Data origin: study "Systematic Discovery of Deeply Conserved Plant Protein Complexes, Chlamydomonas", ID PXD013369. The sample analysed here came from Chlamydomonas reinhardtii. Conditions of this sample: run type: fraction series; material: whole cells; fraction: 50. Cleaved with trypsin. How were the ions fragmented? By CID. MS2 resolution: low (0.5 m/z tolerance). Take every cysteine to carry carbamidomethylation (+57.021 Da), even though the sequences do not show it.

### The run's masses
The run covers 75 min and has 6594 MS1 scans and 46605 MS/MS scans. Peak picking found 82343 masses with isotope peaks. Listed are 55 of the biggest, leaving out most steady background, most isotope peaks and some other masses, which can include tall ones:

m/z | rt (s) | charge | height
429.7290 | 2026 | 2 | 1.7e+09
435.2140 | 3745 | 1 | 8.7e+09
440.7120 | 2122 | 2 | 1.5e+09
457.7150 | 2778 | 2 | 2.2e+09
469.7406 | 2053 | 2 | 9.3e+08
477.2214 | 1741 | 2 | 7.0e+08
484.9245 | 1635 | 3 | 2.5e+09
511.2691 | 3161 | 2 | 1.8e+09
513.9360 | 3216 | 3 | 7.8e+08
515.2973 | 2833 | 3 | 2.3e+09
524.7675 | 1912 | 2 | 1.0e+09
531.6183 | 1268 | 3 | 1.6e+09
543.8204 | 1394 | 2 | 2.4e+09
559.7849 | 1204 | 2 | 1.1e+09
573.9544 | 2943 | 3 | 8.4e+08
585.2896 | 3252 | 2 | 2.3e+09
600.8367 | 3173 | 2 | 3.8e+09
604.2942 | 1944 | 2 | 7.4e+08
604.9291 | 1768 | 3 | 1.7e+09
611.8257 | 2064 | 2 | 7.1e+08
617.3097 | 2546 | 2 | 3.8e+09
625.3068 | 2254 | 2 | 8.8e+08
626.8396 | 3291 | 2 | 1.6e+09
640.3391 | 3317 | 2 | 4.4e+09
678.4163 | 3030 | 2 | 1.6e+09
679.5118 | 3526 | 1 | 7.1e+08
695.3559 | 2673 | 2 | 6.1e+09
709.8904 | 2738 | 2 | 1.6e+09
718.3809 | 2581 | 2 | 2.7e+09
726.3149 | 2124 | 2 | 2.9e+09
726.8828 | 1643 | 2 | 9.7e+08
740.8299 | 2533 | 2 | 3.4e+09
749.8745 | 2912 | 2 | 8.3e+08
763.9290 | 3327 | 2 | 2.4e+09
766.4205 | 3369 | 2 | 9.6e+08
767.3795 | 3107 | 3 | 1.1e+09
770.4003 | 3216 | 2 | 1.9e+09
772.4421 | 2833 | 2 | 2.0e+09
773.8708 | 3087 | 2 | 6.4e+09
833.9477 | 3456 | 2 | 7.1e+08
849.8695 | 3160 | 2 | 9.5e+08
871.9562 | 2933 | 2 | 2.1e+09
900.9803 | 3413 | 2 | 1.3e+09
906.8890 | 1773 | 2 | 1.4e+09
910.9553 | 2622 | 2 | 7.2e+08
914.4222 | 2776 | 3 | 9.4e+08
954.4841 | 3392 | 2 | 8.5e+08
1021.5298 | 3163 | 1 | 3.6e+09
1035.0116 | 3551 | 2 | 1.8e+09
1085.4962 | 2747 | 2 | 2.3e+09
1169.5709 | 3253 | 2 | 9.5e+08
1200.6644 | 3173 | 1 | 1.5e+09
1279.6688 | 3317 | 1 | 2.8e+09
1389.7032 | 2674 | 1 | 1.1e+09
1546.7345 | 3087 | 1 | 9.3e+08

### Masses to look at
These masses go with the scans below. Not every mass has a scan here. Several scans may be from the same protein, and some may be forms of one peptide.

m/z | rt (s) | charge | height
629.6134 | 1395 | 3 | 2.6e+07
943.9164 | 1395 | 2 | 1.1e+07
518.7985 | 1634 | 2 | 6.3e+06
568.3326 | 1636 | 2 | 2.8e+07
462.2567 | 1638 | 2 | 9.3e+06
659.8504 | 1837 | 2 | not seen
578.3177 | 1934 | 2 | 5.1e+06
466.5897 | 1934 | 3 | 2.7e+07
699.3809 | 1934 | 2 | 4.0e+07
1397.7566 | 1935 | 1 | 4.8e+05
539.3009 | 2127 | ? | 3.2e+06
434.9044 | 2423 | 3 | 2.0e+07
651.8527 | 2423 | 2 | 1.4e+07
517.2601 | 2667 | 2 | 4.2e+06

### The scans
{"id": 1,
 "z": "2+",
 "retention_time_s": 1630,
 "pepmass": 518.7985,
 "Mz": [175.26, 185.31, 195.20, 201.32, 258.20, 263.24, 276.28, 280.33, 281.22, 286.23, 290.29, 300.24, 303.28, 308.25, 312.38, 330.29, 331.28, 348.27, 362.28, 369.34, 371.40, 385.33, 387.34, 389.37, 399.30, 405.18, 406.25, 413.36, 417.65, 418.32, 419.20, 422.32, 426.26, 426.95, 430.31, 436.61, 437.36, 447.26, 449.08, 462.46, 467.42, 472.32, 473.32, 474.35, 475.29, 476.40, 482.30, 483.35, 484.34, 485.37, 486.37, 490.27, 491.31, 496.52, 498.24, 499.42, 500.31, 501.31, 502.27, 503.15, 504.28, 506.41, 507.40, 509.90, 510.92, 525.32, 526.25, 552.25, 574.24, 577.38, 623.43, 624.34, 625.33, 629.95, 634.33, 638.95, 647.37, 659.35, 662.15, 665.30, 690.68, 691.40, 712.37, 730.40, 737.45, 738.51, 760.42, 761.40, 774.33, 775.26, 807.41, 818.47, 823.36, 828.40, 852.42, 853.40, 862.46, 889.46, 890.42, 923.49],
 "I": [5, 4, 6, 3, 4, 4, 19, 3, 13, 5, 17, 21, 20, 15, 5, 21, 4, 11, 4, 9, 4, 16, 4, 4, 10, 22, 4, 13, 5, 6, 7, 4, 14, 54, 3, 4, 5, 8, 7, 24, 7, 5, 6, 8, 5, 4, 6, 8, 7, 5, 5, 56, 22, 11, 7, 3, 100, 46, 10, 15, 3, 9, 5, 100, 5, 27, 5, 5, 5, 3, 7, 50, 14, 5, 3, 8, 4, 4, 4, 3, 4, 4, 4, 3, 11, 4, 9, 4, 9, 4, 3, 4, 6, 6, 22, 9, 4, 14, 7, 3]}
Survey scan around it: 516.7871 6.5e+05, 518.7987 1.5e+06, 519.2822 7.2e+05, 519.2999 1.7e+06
ID: IADIVVNHR (near certain)
Annotated peaks: 175.26 (y1); 185.31 (b2); 300.24 (b3); 369.34 (y6++); 413.36 (b4); 426.26 (y3); 426.95 (y7++); 462.46 (y8++); 509.90 (prec-H2O++); 525.32 (y4); 526.25 (y4 13C); 624.34 (y5); 625.33 (y5 13C); 737.45 (y6); 738.51 (y6 13C); 852.42 (y7); 853.40 (y7 13C); 862.46 (b8); 923.49 (y8)

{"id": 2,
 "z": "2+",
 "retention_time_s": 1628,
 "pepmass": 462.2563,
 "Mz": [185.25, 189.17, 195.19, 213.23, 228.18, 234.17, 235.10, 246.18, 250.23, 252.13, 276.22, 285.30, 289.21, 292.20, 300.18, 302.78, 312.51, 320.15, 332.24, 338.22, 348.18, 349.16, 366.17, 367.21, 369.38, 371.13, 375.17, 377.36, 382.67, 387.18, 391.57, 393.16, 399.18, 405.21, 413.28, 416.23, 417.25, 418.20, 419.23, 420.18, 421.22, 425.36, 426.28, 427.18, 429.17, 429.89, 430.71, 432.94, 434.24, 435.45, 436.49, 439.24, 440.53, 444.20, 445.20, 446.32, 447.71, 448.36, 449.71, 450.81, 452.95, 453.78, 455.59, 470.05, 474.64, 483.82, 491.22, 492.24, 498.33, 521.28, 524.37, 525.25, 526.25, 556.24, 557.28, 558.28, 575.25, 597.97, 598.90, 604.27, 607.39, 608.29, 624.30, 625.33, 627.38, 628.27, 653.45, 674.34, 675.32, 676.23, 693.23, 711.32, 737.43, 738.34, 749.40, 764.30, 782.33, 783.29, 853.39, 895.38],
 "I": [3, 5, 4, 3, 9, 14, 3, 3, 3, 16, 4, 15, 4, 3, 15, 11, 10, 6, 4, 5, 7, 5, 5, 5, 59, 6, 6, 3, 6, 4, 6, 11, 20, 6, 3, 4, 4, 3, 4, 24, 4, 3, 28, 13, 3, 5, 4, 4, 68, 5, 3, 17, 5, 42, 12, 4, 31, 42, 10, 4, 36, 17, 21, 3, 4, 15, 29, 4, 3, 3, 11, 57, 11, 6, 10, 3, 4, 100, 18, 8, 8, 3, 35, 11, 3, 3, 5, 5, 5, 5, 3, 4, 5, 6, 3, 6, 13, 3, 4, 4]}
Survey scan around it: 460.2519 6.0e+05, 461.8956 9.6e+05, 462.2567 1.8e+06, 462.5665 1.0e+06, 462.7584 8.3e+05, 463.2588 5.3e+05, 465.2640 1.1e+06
Against scan 1, the neutral mass is about 113.08 Da lighter. Shared peaks include scan 1's y3, y4, y5, y6 and y6++. Shifted by that mass: scan 1's b4 to 300.18 (b3 here), b8 to 749.40 (b7 here).
ID: ADIVVNHR (near certain)
Annotated peaks: 300.18 (b3); 369.38 (y6++); 399.18 (b4); 426.28 (y3); 452.95 (prec-H2O++); 498.33 (b5); 525.25 (y4); 526.25 (y4 13C); 624.30 (y5); 625.33 (y5 13C); 737.43 (y6); 749.40 (b7)

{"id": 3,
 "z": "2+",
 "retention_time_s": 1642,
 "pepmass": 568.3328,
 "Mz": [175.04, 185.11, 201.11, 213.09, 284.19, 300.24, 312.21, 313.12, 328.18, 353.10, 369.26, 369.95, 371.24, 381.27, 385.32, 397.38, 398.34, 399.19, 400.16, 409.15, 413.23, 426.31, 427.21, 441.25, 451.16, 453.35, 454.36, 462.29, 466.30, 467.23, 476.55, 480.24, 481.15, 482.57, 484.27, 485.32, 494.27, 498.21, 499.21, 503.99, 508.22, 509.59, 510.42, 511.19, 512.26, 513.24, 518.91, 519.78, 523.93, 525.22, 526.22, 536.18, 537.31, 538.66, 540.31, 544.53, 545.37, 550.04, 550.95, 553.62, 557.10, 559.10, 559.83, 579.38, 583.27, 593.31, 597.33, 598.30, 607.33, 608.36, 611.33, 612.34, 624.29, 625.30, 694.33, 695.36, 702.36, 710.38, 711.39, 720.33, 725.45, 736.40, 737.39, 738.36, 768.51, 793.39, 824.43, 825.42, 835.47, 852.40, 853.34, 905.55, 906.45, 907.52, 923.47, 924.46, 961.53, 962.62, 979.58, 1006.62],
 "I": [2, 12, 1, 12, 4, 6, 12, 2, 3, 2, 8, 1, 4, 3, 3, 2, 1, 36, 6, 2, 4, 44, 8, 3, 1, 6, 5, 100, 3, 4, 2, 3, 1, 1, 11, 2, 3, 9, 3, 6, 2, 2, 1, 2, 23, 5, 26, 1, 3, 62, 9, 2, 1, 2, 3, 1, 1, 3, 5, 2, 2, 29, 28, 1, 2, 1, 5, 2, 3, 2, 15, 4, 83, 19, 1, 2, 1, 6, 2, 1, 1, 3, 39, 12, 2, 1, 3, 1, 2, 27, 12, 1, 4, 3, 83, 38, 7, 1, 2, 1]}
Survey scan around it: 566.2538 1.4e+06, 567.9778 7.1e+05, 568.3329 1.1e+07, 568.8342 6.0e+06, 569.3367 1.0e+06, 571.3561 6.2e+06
Against scan 1, this peptide measures about 99.07 Da heavier. Shared peaks include that scan's y3, y4, y5, y6, y6++, y7, y8 and y8++. Moved by the same mass: that scan's b2 to 284.19 (b3 here), b3 to 399.19 (b4 here), b4 to 512.26 (b5 here), b8 to 961.53 (b9 here).
ID: VIADIVVNHR (near certain)
Annotated peaks: 175.04 (y1); 185.11 (a2); 213.09 (b2); 284.19 (b3); 312.21 (y2); 369.26 (y6++); 371.24 (a4); 381.27 (b4-H2O); 399.19 (b4); 400.16 (b4 13C); 426.31 (y3); 427.21 (y3 13C); 462.29 (y8++); 484.27 (a5); 494.27 (b5-H2O); 512.26 (b5); 513.24 (b5 13C); 518.91 (y9++); 525.22 (y4); 526.22 (y4 13C); 559.10 (prec-H2O++); 607.33 (y5-NH3); 611.33 (b6); 612.34 (b6 13C); 624.29 (y5); 625.30 (y5 13C); 710.38 (b7); 711.39 (b7 13C); 737.39 (y6); 738.36 (y6 13C); 824.43 (b8); 825.42 (b8 13C); 852.40 (y7); 853.34 (y7 13C); 906.45 (y8-NH3); 923.47 (y8); 924.46 (y8 13C); 961.53 (b9); 962.62 (b9 13C)

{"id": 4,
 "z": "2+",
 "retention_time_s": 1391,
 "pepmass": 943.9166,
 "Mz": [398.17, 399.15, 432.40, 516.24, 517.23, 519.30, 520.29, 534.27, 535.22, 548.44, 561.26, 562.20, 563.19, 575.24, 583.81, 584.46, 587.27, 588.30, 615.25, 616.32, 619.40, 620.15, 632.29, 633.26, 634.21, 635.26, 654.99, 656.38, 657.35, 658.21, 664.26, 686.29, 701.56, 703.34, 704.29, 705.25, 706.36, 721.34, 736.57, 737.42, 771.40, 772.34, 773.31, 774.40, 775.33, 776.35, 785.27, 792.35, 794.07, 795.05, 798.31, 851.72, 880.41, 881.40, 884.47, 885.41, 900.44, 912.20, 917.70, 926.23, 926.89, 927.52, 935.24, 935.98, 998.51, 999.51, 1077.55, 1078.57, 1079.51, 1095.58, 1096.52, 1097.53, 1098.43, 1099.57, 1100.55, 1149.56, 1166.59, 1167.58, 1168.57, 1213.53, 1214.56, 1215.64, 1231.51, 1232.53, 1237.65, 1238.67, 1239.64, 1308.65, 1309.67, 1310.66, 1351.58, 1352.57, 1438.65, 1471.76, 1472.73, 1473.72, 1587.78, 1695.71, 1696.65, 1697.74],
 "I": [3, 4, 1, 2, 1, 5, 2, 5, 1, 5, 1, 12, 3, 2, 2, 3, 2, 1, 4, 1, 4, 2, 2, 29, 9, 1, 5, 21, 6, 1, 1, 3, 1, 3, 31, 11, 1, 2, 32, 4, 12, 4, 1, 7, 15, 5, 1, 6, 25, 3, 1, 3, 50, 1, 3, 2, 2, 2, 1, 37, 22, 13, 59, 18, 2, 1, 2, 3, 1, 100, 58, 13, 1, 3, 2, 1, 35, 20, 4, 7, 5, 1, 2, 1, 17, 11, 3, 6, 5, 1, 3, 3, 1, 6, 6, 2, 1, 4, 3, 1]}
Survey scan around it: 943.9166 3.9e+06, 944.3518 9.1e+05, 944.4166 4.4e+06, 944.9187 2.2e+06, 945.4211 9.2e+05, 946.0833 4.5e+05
ID: QGDDYAAAPNIDHSQER (near certain)
Annotated peaks: 398.17 (b4-H2O); 399.15 (b4-NH3); 519.30 (y4); 520.29 (y4 13C); 548.44 (y9++); 562.20 (b5-NH3); 563.19 (b5-NH3 13C); 583.81 (y10++); 619.40 (y11++); 633.26 (b6-NH3); 634.21 (b6-NH3 13C); 654.99 (y12++); 656.38 (y5); 657.35 (y5 13C); 703.34 (b7-H2O); 704.29 (b7-NH3); 705.25 (b7-NH3 13C); 721.34 (b7); 736.57 (y13++); 771.40 (y6); 772.34 (y6 13C); 774.40 (b8-H2O); 775.33 (b8-NH3); 776.35 (b8-NH3 13C); 792.35 (b8); 794.07 (y14++); 884.47 (y7); 885.41 (y7 13C); 935.24 (prec-H2O++); 998.51 (y8); 999.51 (y8 13C); 1077.55 (y9-H2O); 1078.57 (y9-NH3); 1079.51 (y9-NH3 13C); 1095.58 (y9); 1096.52 (y9 13C); 1099.57 (b11-NH3); 1100.55 (b11-NH3 13C); 1166.59 (y10); 1167.58 (y10 13C); 1213.53 (b12-H2O); 1237.65 (y11); 1238.67 (y11 13C); 1308.65 (y12); 1309.67 (y12 13C); 1351.58 (b13-NH3); 1352.57 (b13-NH3 13C); 1471.76 (y13); 1472.73 (y13 13C); 1695.71 (b16-NH3); 1696.65 (b16-NH3 13C)

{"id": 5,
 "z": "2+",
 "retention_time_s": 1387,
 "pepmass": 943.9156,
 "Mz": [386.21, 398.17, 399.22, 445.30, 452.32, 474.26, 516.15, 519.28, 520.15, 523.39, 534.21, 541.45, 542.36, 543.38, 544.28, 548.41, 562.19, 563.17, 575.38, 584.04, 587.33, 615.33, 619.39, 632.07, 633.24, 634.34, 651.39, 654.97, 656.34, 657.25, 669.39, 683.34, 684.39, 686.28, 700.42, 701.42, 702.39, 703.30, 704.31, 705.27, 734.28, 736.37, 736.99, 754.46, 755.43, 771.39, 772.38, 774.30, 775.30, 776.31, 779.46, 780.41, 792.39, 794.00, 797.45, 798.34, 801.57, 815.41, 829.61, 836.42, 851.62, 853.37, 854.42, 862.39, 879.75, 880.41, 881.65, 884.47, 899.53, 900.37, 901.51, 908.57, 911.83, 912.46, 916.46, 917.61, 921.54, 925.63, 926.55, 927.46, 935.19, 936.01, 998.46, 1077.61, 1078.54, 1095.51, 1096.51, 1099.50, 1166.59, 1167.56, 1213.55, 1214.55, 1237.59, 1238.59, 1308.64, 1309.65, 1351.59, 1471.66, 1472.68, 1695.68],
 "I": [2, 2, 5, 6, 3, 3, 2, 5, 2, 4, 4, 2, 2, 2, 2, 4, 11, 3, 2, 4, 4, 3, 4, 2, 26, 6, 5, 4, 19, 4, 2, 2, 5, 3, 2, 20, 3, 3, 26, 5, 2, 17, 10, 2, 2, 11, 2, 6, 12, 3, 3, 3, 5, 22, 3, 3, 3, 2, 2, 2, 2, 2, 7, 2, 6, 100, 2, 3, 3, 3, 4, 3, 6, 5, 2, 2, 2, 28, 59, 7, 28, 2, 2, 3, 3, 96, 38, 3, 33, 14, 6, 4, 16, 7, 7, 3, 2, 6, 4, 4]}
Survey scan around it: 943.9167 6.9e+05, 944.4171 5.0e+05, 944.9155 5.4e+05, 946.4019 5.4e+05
Same precursor as scan 4 and at about the same time. Shared peaks include scan 4's y9, y10, y11, y11++, y12, y13, y13++ and y14++.
ID: QGDDYAAAPNIDHSQER (near certain)
Annotated peaks: 398.17 (b4-H2O); 399.22 (b4-NH3); 519.28 (y4); 520.15 (y4 13C); 562.19 (b5-NH3); 563.17 (b5-NH3 13C); 619.39 (y11++); 633.24 (b6-NH3); 634.34 (b6-NH3 13C); 656.34 (y5); 657.25 (y5 13C); 704.31 (b7-NH3); 705.27 (b7-NH3 13C); 736.37 (y13++); 771.39 (y6); 772.38 (y6 13C); 774.30 (b8-H2O); 775.30 (b8-NH3); 776.31 (b8-NH3 13C); 792.39 (b8); 794.00 (y14++); 884.47 (y7); 935.19 (prec-H2O++); 998.46 (y8); 1077.61 (y9-H2O); 1078.54 (y9-NH3); 1095.51 (y9); 1096.51 (y9 13C); 1099.50 (b11-NH3); 1166.59 (y10); 1167.56 (y10 13C); 1213.55 (b12-H2O); 1237.59 (y11); 1238.59 (y11 13C); 1308.64 (y12); 1309.65 (y12 13C); 1351.59 (b13-NH3); 1471.66 (y13); 1472.68 (y13 13C); 1695.68 (b16-NH3)

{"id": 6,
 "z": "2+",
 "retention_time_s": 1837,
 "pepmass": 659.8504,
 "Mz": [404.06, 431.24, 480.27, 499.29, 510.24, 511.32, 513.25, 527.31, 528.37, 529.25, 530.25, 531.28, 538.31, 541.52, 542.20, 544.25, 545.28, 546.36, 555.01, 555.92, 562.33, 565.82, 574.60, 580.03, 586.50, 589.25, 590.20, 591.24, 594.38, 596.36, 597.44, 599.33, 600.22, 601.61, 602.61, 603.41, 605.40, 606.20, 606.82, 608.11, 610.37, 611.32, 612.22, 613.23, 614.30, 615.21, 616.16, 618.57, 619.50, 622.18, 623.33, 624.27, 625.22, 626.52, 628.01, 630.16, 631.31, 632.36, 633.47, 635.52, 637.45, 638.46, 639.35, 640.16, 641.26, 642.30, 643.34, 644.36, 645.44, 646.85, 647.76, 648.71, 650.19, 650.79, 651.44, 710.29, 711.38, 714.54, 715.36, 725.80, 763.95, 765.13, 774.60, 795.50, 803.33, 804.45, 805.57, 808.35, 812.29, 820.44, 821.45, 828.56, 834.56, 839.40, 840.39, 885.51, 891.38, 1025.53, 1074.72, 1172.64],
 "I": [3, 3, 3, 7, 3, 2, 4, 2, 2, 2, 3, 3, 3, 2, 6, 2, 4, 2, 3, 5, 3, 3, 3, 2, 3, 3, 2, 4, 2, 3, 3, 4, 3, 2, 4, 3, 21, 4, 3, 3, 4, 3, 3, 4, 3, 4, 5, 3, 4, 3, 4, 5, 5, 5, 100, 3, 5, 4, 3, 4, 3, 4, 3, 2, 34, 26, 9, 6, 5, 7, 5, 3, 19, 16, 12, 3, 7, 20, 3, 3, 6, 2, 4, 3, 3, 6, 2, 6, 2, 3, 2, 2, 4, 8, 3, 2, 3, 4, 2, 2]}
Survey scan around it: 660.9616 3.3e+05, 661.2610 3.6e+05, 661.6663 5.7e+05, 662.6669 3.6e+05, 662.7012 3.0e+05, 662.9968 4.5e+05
ID: IRNDIVQWM[+15.9949]K (very likely)
Annotated peaks: 480.27 (y3); 499.29 (b4); 650.79 (prec-H2O++); 711.38 (b6); 820.44 (y6); 839.40 (b7); 840.39 (b7 13C); 1025.53 (b8); 1172.64 (b9)

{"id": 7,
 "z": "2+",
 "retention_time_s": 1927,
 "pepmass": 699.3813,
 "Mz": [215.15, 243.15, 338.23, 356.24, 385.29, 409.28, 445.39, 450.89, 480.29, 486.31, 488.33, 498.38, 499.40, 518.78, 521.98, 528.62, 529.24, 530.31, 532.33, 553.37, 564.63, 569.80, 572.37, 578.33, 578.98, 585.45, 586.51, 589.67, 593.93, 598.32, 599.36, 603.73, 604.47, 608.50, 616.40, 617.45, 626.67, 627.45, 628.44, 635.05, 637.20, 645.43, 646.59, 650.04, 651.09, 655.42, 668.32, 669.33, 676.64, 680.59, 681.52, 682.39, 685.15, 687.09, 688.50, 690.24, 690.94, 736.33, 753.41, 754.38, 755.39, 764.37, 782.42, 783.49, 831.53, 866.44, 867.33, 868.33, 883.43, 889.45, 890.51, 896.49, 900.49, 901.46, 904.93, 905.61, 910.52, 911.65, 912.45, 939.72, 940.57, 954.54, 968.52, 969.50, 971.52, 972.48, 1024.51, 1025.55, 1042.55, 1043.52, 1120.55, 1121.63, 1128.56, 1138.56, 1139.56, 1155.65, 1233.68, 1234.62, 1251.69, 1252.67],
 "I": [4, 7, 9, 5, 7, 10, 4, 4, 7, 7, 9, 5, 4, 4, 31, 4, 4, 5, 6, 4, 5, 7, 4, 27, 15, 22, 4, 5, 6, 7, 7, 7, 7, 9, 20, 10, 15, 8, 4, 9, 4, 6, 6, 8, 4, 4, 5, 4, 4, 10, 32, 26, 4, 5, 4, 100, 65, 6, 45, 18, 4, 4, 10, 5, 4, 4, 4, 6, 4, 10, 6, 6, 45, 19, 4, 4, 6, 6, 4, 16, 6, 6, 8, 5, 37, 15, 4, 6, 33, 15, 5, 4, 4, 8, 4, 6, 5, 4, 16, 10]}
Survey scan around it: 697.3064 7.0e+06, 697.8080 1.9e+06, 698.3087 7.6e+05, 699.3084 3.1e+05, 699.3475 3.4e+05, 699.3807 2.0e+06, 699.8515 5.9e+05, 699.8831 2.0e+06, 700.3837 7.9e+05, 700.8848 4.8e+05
ID: ELIAAFHQNNIK (near certain)
Annotated peaks: 215.15 (a2); 338.23 (b3-H2O); 409.28 (b4-H2O); 480.29 (b5-H2O); 486.31 (y8++); 488.33 (y4); 498.38 (b5); 521.98 (y9++); 578.33 (y10++); 598.32 (y5-H2O); 616.40 (y5); 617.45 (y5 13C); 635.05 (y11++); 645.43 (b6); 690.24 (prec-H2O++); 753.41 (y6); 754.38 (y6 13C); 764.37 (b7-H2O); 782.42 (b7); 783.49 (b7 13C); 883.43 (y7-NH3); 900.49 (y7); 901.46 (y7 13C); 910.52 (b8); 954.54 (y8-NH3); 971.52 (y8); 972.48 (y8 13C); 1024.51 (b9); 1025.55 (y9-NH3); 1042.55 (y9); 1043.52 (y9 13C); 1120.55 (b10-H2O); 1138.56 (b10); 1139.56 (b10 13C); 1155.65 (y10); 1233.68 (b11-H2O); 1251.69 (b11); 1252.67 (b11 13C)

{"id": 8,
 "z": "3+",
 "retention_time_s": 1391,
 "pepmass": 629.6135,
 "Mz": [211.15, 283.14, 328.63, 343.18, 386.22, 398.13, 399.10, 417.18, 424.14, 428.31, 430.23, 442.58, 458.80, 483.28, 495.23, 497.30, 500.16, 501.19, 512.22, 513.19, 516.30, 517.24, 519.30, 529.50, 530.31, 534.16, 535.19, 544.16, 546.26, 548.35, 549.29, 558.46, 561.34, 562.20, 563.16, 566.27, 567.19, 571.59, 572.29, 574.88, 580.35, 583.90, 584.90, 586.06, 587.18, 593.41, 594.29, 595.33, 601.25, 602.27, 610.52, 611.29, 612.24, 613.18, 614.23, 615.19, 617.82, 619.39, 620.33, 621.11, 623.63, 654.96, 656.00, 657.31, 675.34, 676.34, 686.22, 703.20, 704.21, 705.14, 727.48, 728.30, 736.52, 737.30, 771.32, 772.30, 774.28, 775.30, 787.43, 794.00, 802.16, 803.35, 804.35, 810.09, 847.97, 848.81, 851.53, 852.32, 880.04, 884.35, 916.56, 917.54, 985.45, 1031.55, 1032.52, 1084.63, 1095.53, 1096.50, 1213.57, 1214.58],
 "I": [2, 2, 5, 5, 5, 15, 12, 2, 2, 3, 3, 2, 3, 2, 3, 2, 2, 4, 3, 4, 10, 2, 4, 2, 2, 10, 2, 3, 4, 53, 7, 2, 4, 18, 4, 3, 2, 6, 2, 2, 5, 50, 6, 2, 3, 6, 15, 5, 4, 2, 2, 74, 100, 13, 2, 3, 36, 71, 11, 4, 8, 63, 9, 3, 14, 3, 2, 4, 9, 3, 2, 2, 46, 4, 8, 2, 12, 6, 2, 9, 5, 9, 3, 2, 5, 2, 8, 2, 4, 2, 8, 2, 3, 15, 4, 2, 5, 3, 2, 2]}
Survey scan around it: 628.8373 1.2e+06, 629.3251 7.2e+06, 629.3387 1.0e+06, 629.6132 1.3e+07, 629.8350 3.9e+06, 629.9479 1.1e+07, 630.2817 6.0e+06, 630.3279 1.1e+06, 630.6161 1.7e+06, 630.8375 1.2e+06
The same neutral mass as scan 4, in a different charge state and at about the same time. Shared peaks include that scan's y6, y9, y9++, y10++, y11++, y12++, y13++ and y14++.
ID: QGDDYAAAPNIDHSQER (near certain)
Annotated peaks: 283.14 (b3-H2O); 398.13 (b4-H2O); 501.19 (y4-H2O); 519.30 (y4); 548.35 (y9++); 562.20 (b5-NH3 or y15-H2O+++); 583.90 (y10++); 619.39 (y11++); 654.96 (y12++); 704.21 (b7-NH3); 705.14 (b7-NH3 13C); 736.52 (y13++); 771.32 (y6); 772.30 (y6 13C); 774.28 (b8-H2O); 794.00 (y14++); 851.53 (y15++); 880.04 (y16++); 1095.53 (y9); 1096.50 (y9 13C)

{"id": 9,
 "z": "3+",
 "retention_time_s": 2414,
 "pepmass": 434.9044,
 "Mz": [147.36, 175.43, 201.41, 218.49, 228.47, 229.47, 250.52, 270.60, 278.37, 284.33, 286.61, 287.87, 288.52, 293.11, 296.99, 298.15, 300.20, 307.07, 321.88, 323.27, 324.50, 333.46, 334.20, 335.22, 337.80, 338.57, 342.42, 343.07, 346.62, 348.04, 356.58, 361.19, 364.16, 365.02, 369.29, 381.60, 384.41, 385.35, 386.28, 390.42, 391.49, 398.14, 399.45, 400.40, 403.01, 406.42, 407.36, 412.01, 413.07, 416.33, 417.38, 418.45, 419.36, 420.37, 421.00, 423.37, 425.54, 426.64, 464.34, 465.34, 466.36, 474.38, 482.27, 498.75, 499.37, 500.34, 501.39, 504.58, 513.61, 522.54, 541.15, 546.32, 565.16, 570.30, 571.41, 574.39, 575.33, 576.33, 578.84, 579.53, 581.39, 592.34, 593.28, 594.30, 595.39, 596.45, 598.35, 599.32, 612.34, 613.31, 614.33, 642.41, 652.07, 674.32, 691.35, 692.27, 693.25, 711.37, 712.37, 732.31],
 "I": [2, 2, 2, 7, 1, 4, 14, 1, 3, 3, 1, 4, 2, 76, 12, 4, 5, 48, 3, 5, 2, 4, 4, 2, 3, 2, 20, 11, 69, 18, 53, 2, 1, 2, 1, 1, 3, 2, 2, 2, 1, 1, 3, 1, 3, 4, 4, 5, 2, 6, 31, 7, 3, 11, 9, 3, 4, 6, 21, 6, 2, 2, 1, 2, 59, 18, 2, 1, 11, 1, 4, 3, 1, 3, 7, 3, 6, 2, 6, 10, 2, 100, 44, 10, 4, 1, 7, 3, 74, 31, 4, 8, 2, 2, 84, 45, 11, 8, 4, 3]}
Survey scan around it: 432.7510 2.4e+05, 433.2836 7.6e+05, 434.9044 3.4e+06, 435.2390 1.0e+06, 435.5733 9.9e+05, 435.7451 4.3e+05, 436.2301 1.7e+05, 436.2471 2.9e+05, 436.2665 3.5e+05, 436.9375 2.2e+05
Compared with scan 6, the neutral mass is about 15.99 Da lighter. Shared peaks include scan 6's b4 and b6. Shifted by that mass: scan 6's y3 to 464.34.
ID: IRNDIVQWMK (near certain)
Annotated peaks: 307.07 (b5++); 346.62 (y5++); 356.58 (b6++); 420.37 (b7++); 464.34 (y3); 465.34 (y3 13C); 499.37 (b4); 500.34 (b4 13C); 513.61 (b8++); 575.33 (y4-NH3); 576.33 (y4-NH3 13C); 578.84 (b9++); 592.34 (y4); 593.28 (y4 13C); 612.34 (b5); 613.31 (b5 13C); 691.35 (y5); 692.27 (y5 13C); 711.37 (b6); 712.37 (b6 13C)

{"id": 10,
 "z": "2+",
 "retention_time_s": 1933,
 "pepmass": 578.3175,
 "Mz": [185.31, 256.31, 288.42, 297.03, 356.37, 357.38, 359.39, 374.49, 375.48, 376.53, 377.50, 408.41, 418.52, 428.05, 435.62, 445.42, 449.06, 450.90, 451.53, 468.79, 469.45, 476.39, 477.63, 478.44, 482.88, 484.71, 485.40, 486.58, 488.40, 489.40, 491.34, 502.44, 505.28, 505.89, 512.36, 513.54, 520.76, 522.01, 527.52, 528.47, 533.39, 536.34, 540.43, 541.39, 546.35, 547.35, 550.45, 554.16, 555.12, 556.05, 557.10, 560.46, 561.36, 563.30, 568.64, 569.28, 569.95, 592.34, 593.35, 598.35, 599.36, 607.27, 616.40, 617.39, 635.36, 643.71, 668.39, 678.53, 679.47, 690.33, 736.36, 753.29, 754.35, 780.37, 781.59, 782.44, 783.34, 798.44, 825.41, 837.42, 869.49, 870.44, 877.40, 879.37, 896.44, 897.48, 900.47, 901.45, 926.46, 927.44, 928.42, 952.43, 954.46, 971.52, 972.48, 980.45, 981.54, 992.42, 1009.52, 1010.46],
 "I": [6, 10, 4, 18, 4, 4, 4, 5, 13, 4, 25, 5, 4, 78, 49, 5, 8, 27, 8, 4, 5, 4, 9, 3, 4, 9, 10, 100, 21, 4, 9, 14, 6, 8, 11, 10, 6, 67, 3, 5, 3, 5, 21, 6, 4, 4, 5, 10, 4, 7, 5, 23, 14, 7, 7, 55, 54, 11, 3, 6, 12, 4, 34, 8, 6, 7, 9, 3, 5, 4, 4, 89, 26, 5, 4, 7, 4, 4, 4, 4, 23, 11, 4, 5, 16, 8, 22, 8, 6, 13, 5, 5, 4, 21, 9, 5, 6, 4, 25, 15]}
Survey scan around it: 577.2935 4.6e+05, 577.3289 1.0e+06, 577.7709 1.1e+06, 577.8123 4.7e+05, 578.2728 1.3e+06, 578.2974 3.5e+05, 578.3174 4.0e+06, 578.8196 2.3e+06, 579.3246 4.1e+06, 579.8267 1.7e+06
Relative to scan 7, this peptide measures about 242.13 Da lighter. The two peak together, so the shorter may have broken off the longer in the ion source. The peaks in common include scan 7's y4, y5, y6, y7, y8, y8++ and y9++. Shifted by that mass: that scan's b5 to 256.31 (b3 here), b7 to 540.43 (b5 here), b8 to 668.39 (b6 here), b9 to 782.44 (b7 here), b10 to 896.44 (b8 here).
ID: IAAFHQNNIK (near certain)
Annotated peaks: 256.31 (b3); 377.50 (y6++); 450.90 (y7++); 486.58 (y8++); 488.40 (y4); 489.40 (y4 13C); 522.01 (y9++); 540.43 (b5); 541.39 (b5 13C); 569.28 (prec-H2O++); 598.35 (y5-H2O); 599.36 (y5-NH3); 616.40 (y5); 617.39 (y5 13C); 668.39 (b6); 736.36 (y6-NH3); 753.29 (y6); 754.35 (y6 13C); 782.44 (b7); 783.34 (b7 13C); 879.37 (b8-NH3); 896.44 (b8); 897.48 (b8 13C); 900.47 (y7); 901.45 (y7 13C); 954.46 (y8-NH3); 971.52 (y8); 972.48 (y8 13C); 981.54 (a9); 992.42 (b9-NH3); 1009.52 (b9); 1010.46 (b9 13C)

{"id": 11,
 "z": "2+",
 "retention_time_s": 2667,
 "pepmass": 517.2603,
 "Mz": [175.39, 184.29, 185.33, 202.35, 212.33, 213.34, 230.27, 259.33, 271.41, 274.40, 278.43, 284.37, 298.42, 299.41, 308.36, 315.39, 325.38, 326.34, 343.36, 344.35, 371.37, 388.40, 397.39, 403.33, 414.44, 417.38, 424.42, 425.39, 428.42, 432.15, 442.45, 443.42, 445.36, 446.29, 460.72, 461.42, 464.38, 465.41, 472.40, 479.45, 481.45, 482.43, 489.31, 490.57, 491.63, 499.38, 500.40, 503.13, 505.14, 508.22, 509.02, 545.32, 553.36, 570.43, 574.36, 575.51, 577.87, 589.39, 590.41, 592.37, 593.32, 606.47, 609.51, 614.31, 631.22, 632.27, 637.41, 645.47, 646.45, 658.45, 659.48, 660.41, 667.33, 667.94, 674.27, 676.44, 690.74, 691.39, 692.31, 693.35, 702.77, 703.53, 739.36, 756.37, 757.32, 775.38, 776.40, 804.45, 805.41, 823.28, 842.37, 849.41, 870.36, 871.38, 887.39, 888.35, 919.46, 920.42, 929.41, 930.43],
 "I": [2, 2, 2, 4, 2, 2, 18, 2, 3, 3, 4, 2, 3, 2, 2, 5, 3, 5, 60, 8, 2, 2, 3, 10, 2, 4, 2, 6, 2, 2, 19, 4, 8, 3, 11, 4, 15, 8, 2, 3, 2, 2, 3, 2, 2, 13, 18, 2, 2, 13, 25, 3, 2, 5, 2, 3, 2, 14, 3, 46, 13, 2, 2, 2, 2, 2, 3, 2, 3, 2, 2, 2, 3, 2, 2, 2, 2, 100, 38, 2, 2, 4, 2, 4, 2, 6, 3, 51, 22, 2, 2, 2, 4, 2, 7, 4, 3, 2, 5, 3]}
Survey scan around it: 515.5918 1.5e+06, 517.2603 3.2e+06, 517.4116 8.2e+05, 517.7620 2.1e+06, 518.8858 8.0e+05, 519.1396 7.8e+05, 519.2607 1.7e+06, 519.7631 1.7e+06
Against scan 9, this peptide measures about 269.19 Da lighter. Shared peaks include scan 9's y3, y4 and y5. Moved by the same mass: scan 9's b4 to 230.27 (b2 here), b5 to 343.36 (b3 here), b6 to 442.45 (b4 here).
ID: NDIVQWMK (near certain)
Annotated peaks: 230.27 (b2); 278.43 (y2); 315.39 (a3); 325.38 (b3-H2O); 326.34 (b3-NH3); 343.36 (b3); 425.39 (b4-NH3); 442.45 (b4); 443.42 (b4 13C); 460.72 (y7++); 464.38 (y3); 508.22 (prec-H2O++); 570.43 (b5); 592.37 (y4); 593.32 (y4 13C); 691.39 (y5); 692.31 (y5 13C); 756.37 (b6); 757.32 (b6 13C); 804.45 (y6); 805.41 (y6 13C); 887.39 (b7); 888.35 (b7 13C)

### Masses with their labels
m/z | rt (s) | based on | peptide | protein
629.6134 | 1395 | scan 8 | QGDDYAAAPNIDHSQER | Alpha-amylase (A0A2K3DGK5)
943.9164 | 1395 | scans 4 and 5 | QGDDYAAAPNIDHSQER | Alpha-amylase (A0A2K3DGK5)
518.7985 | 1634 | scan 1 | IADIVVNHR | Alpha-amylase (A0A2K3DGK5)
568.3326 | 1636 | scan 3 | VIADIVVNHR | Alpha-amylase (A0A2K3DGK5)
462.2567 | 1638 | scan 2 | ADIVVNHR | Alpha-amylase (A0A2K3DGK5)
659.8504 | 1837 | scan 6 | IRNDIVQWM[+15.9949]K | Alpha-amylase (A0A2K3DGK5)
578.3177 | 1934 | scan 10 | IAAFHQNNIK | Alpha-amylase (A0A2K3DGK5)
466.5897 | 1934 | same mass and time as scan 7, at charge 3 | ELIAAFHQNNIK | Alpha-amylase (A0A2K3DGK5)
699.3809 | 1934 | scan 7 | ELIAAFHQNNIK | Alpha-amylase (A0A2K3DGK5)
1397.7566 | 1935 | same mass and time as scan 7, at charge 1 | ELIAAFHQNNIK | Alpha-amylase (A0A2K3DGK5)
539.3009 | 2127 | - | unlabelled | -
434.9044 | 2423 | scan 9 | IRNDIVQWMK | Alpha-amylase (A0A2K3DGK5)
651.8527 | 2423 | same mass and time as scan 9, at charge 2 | IRNDIVQWMK | Alpha-amylase (A0A2K3DGK5)
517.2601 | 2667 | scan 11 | NDIVQWMK | Alpha-amylase (A0A2K3DGK5)

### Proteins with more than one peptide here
- Scans 1, 2, 3, 4, 5, 6, 7, 8, 9, 10 and 11: 8 peptides of Alpha-amylase (CHLRE_08g362450v5, A0A2K3DGK5). These scans cover residues 375-396 and 436-462 of its 706 residues.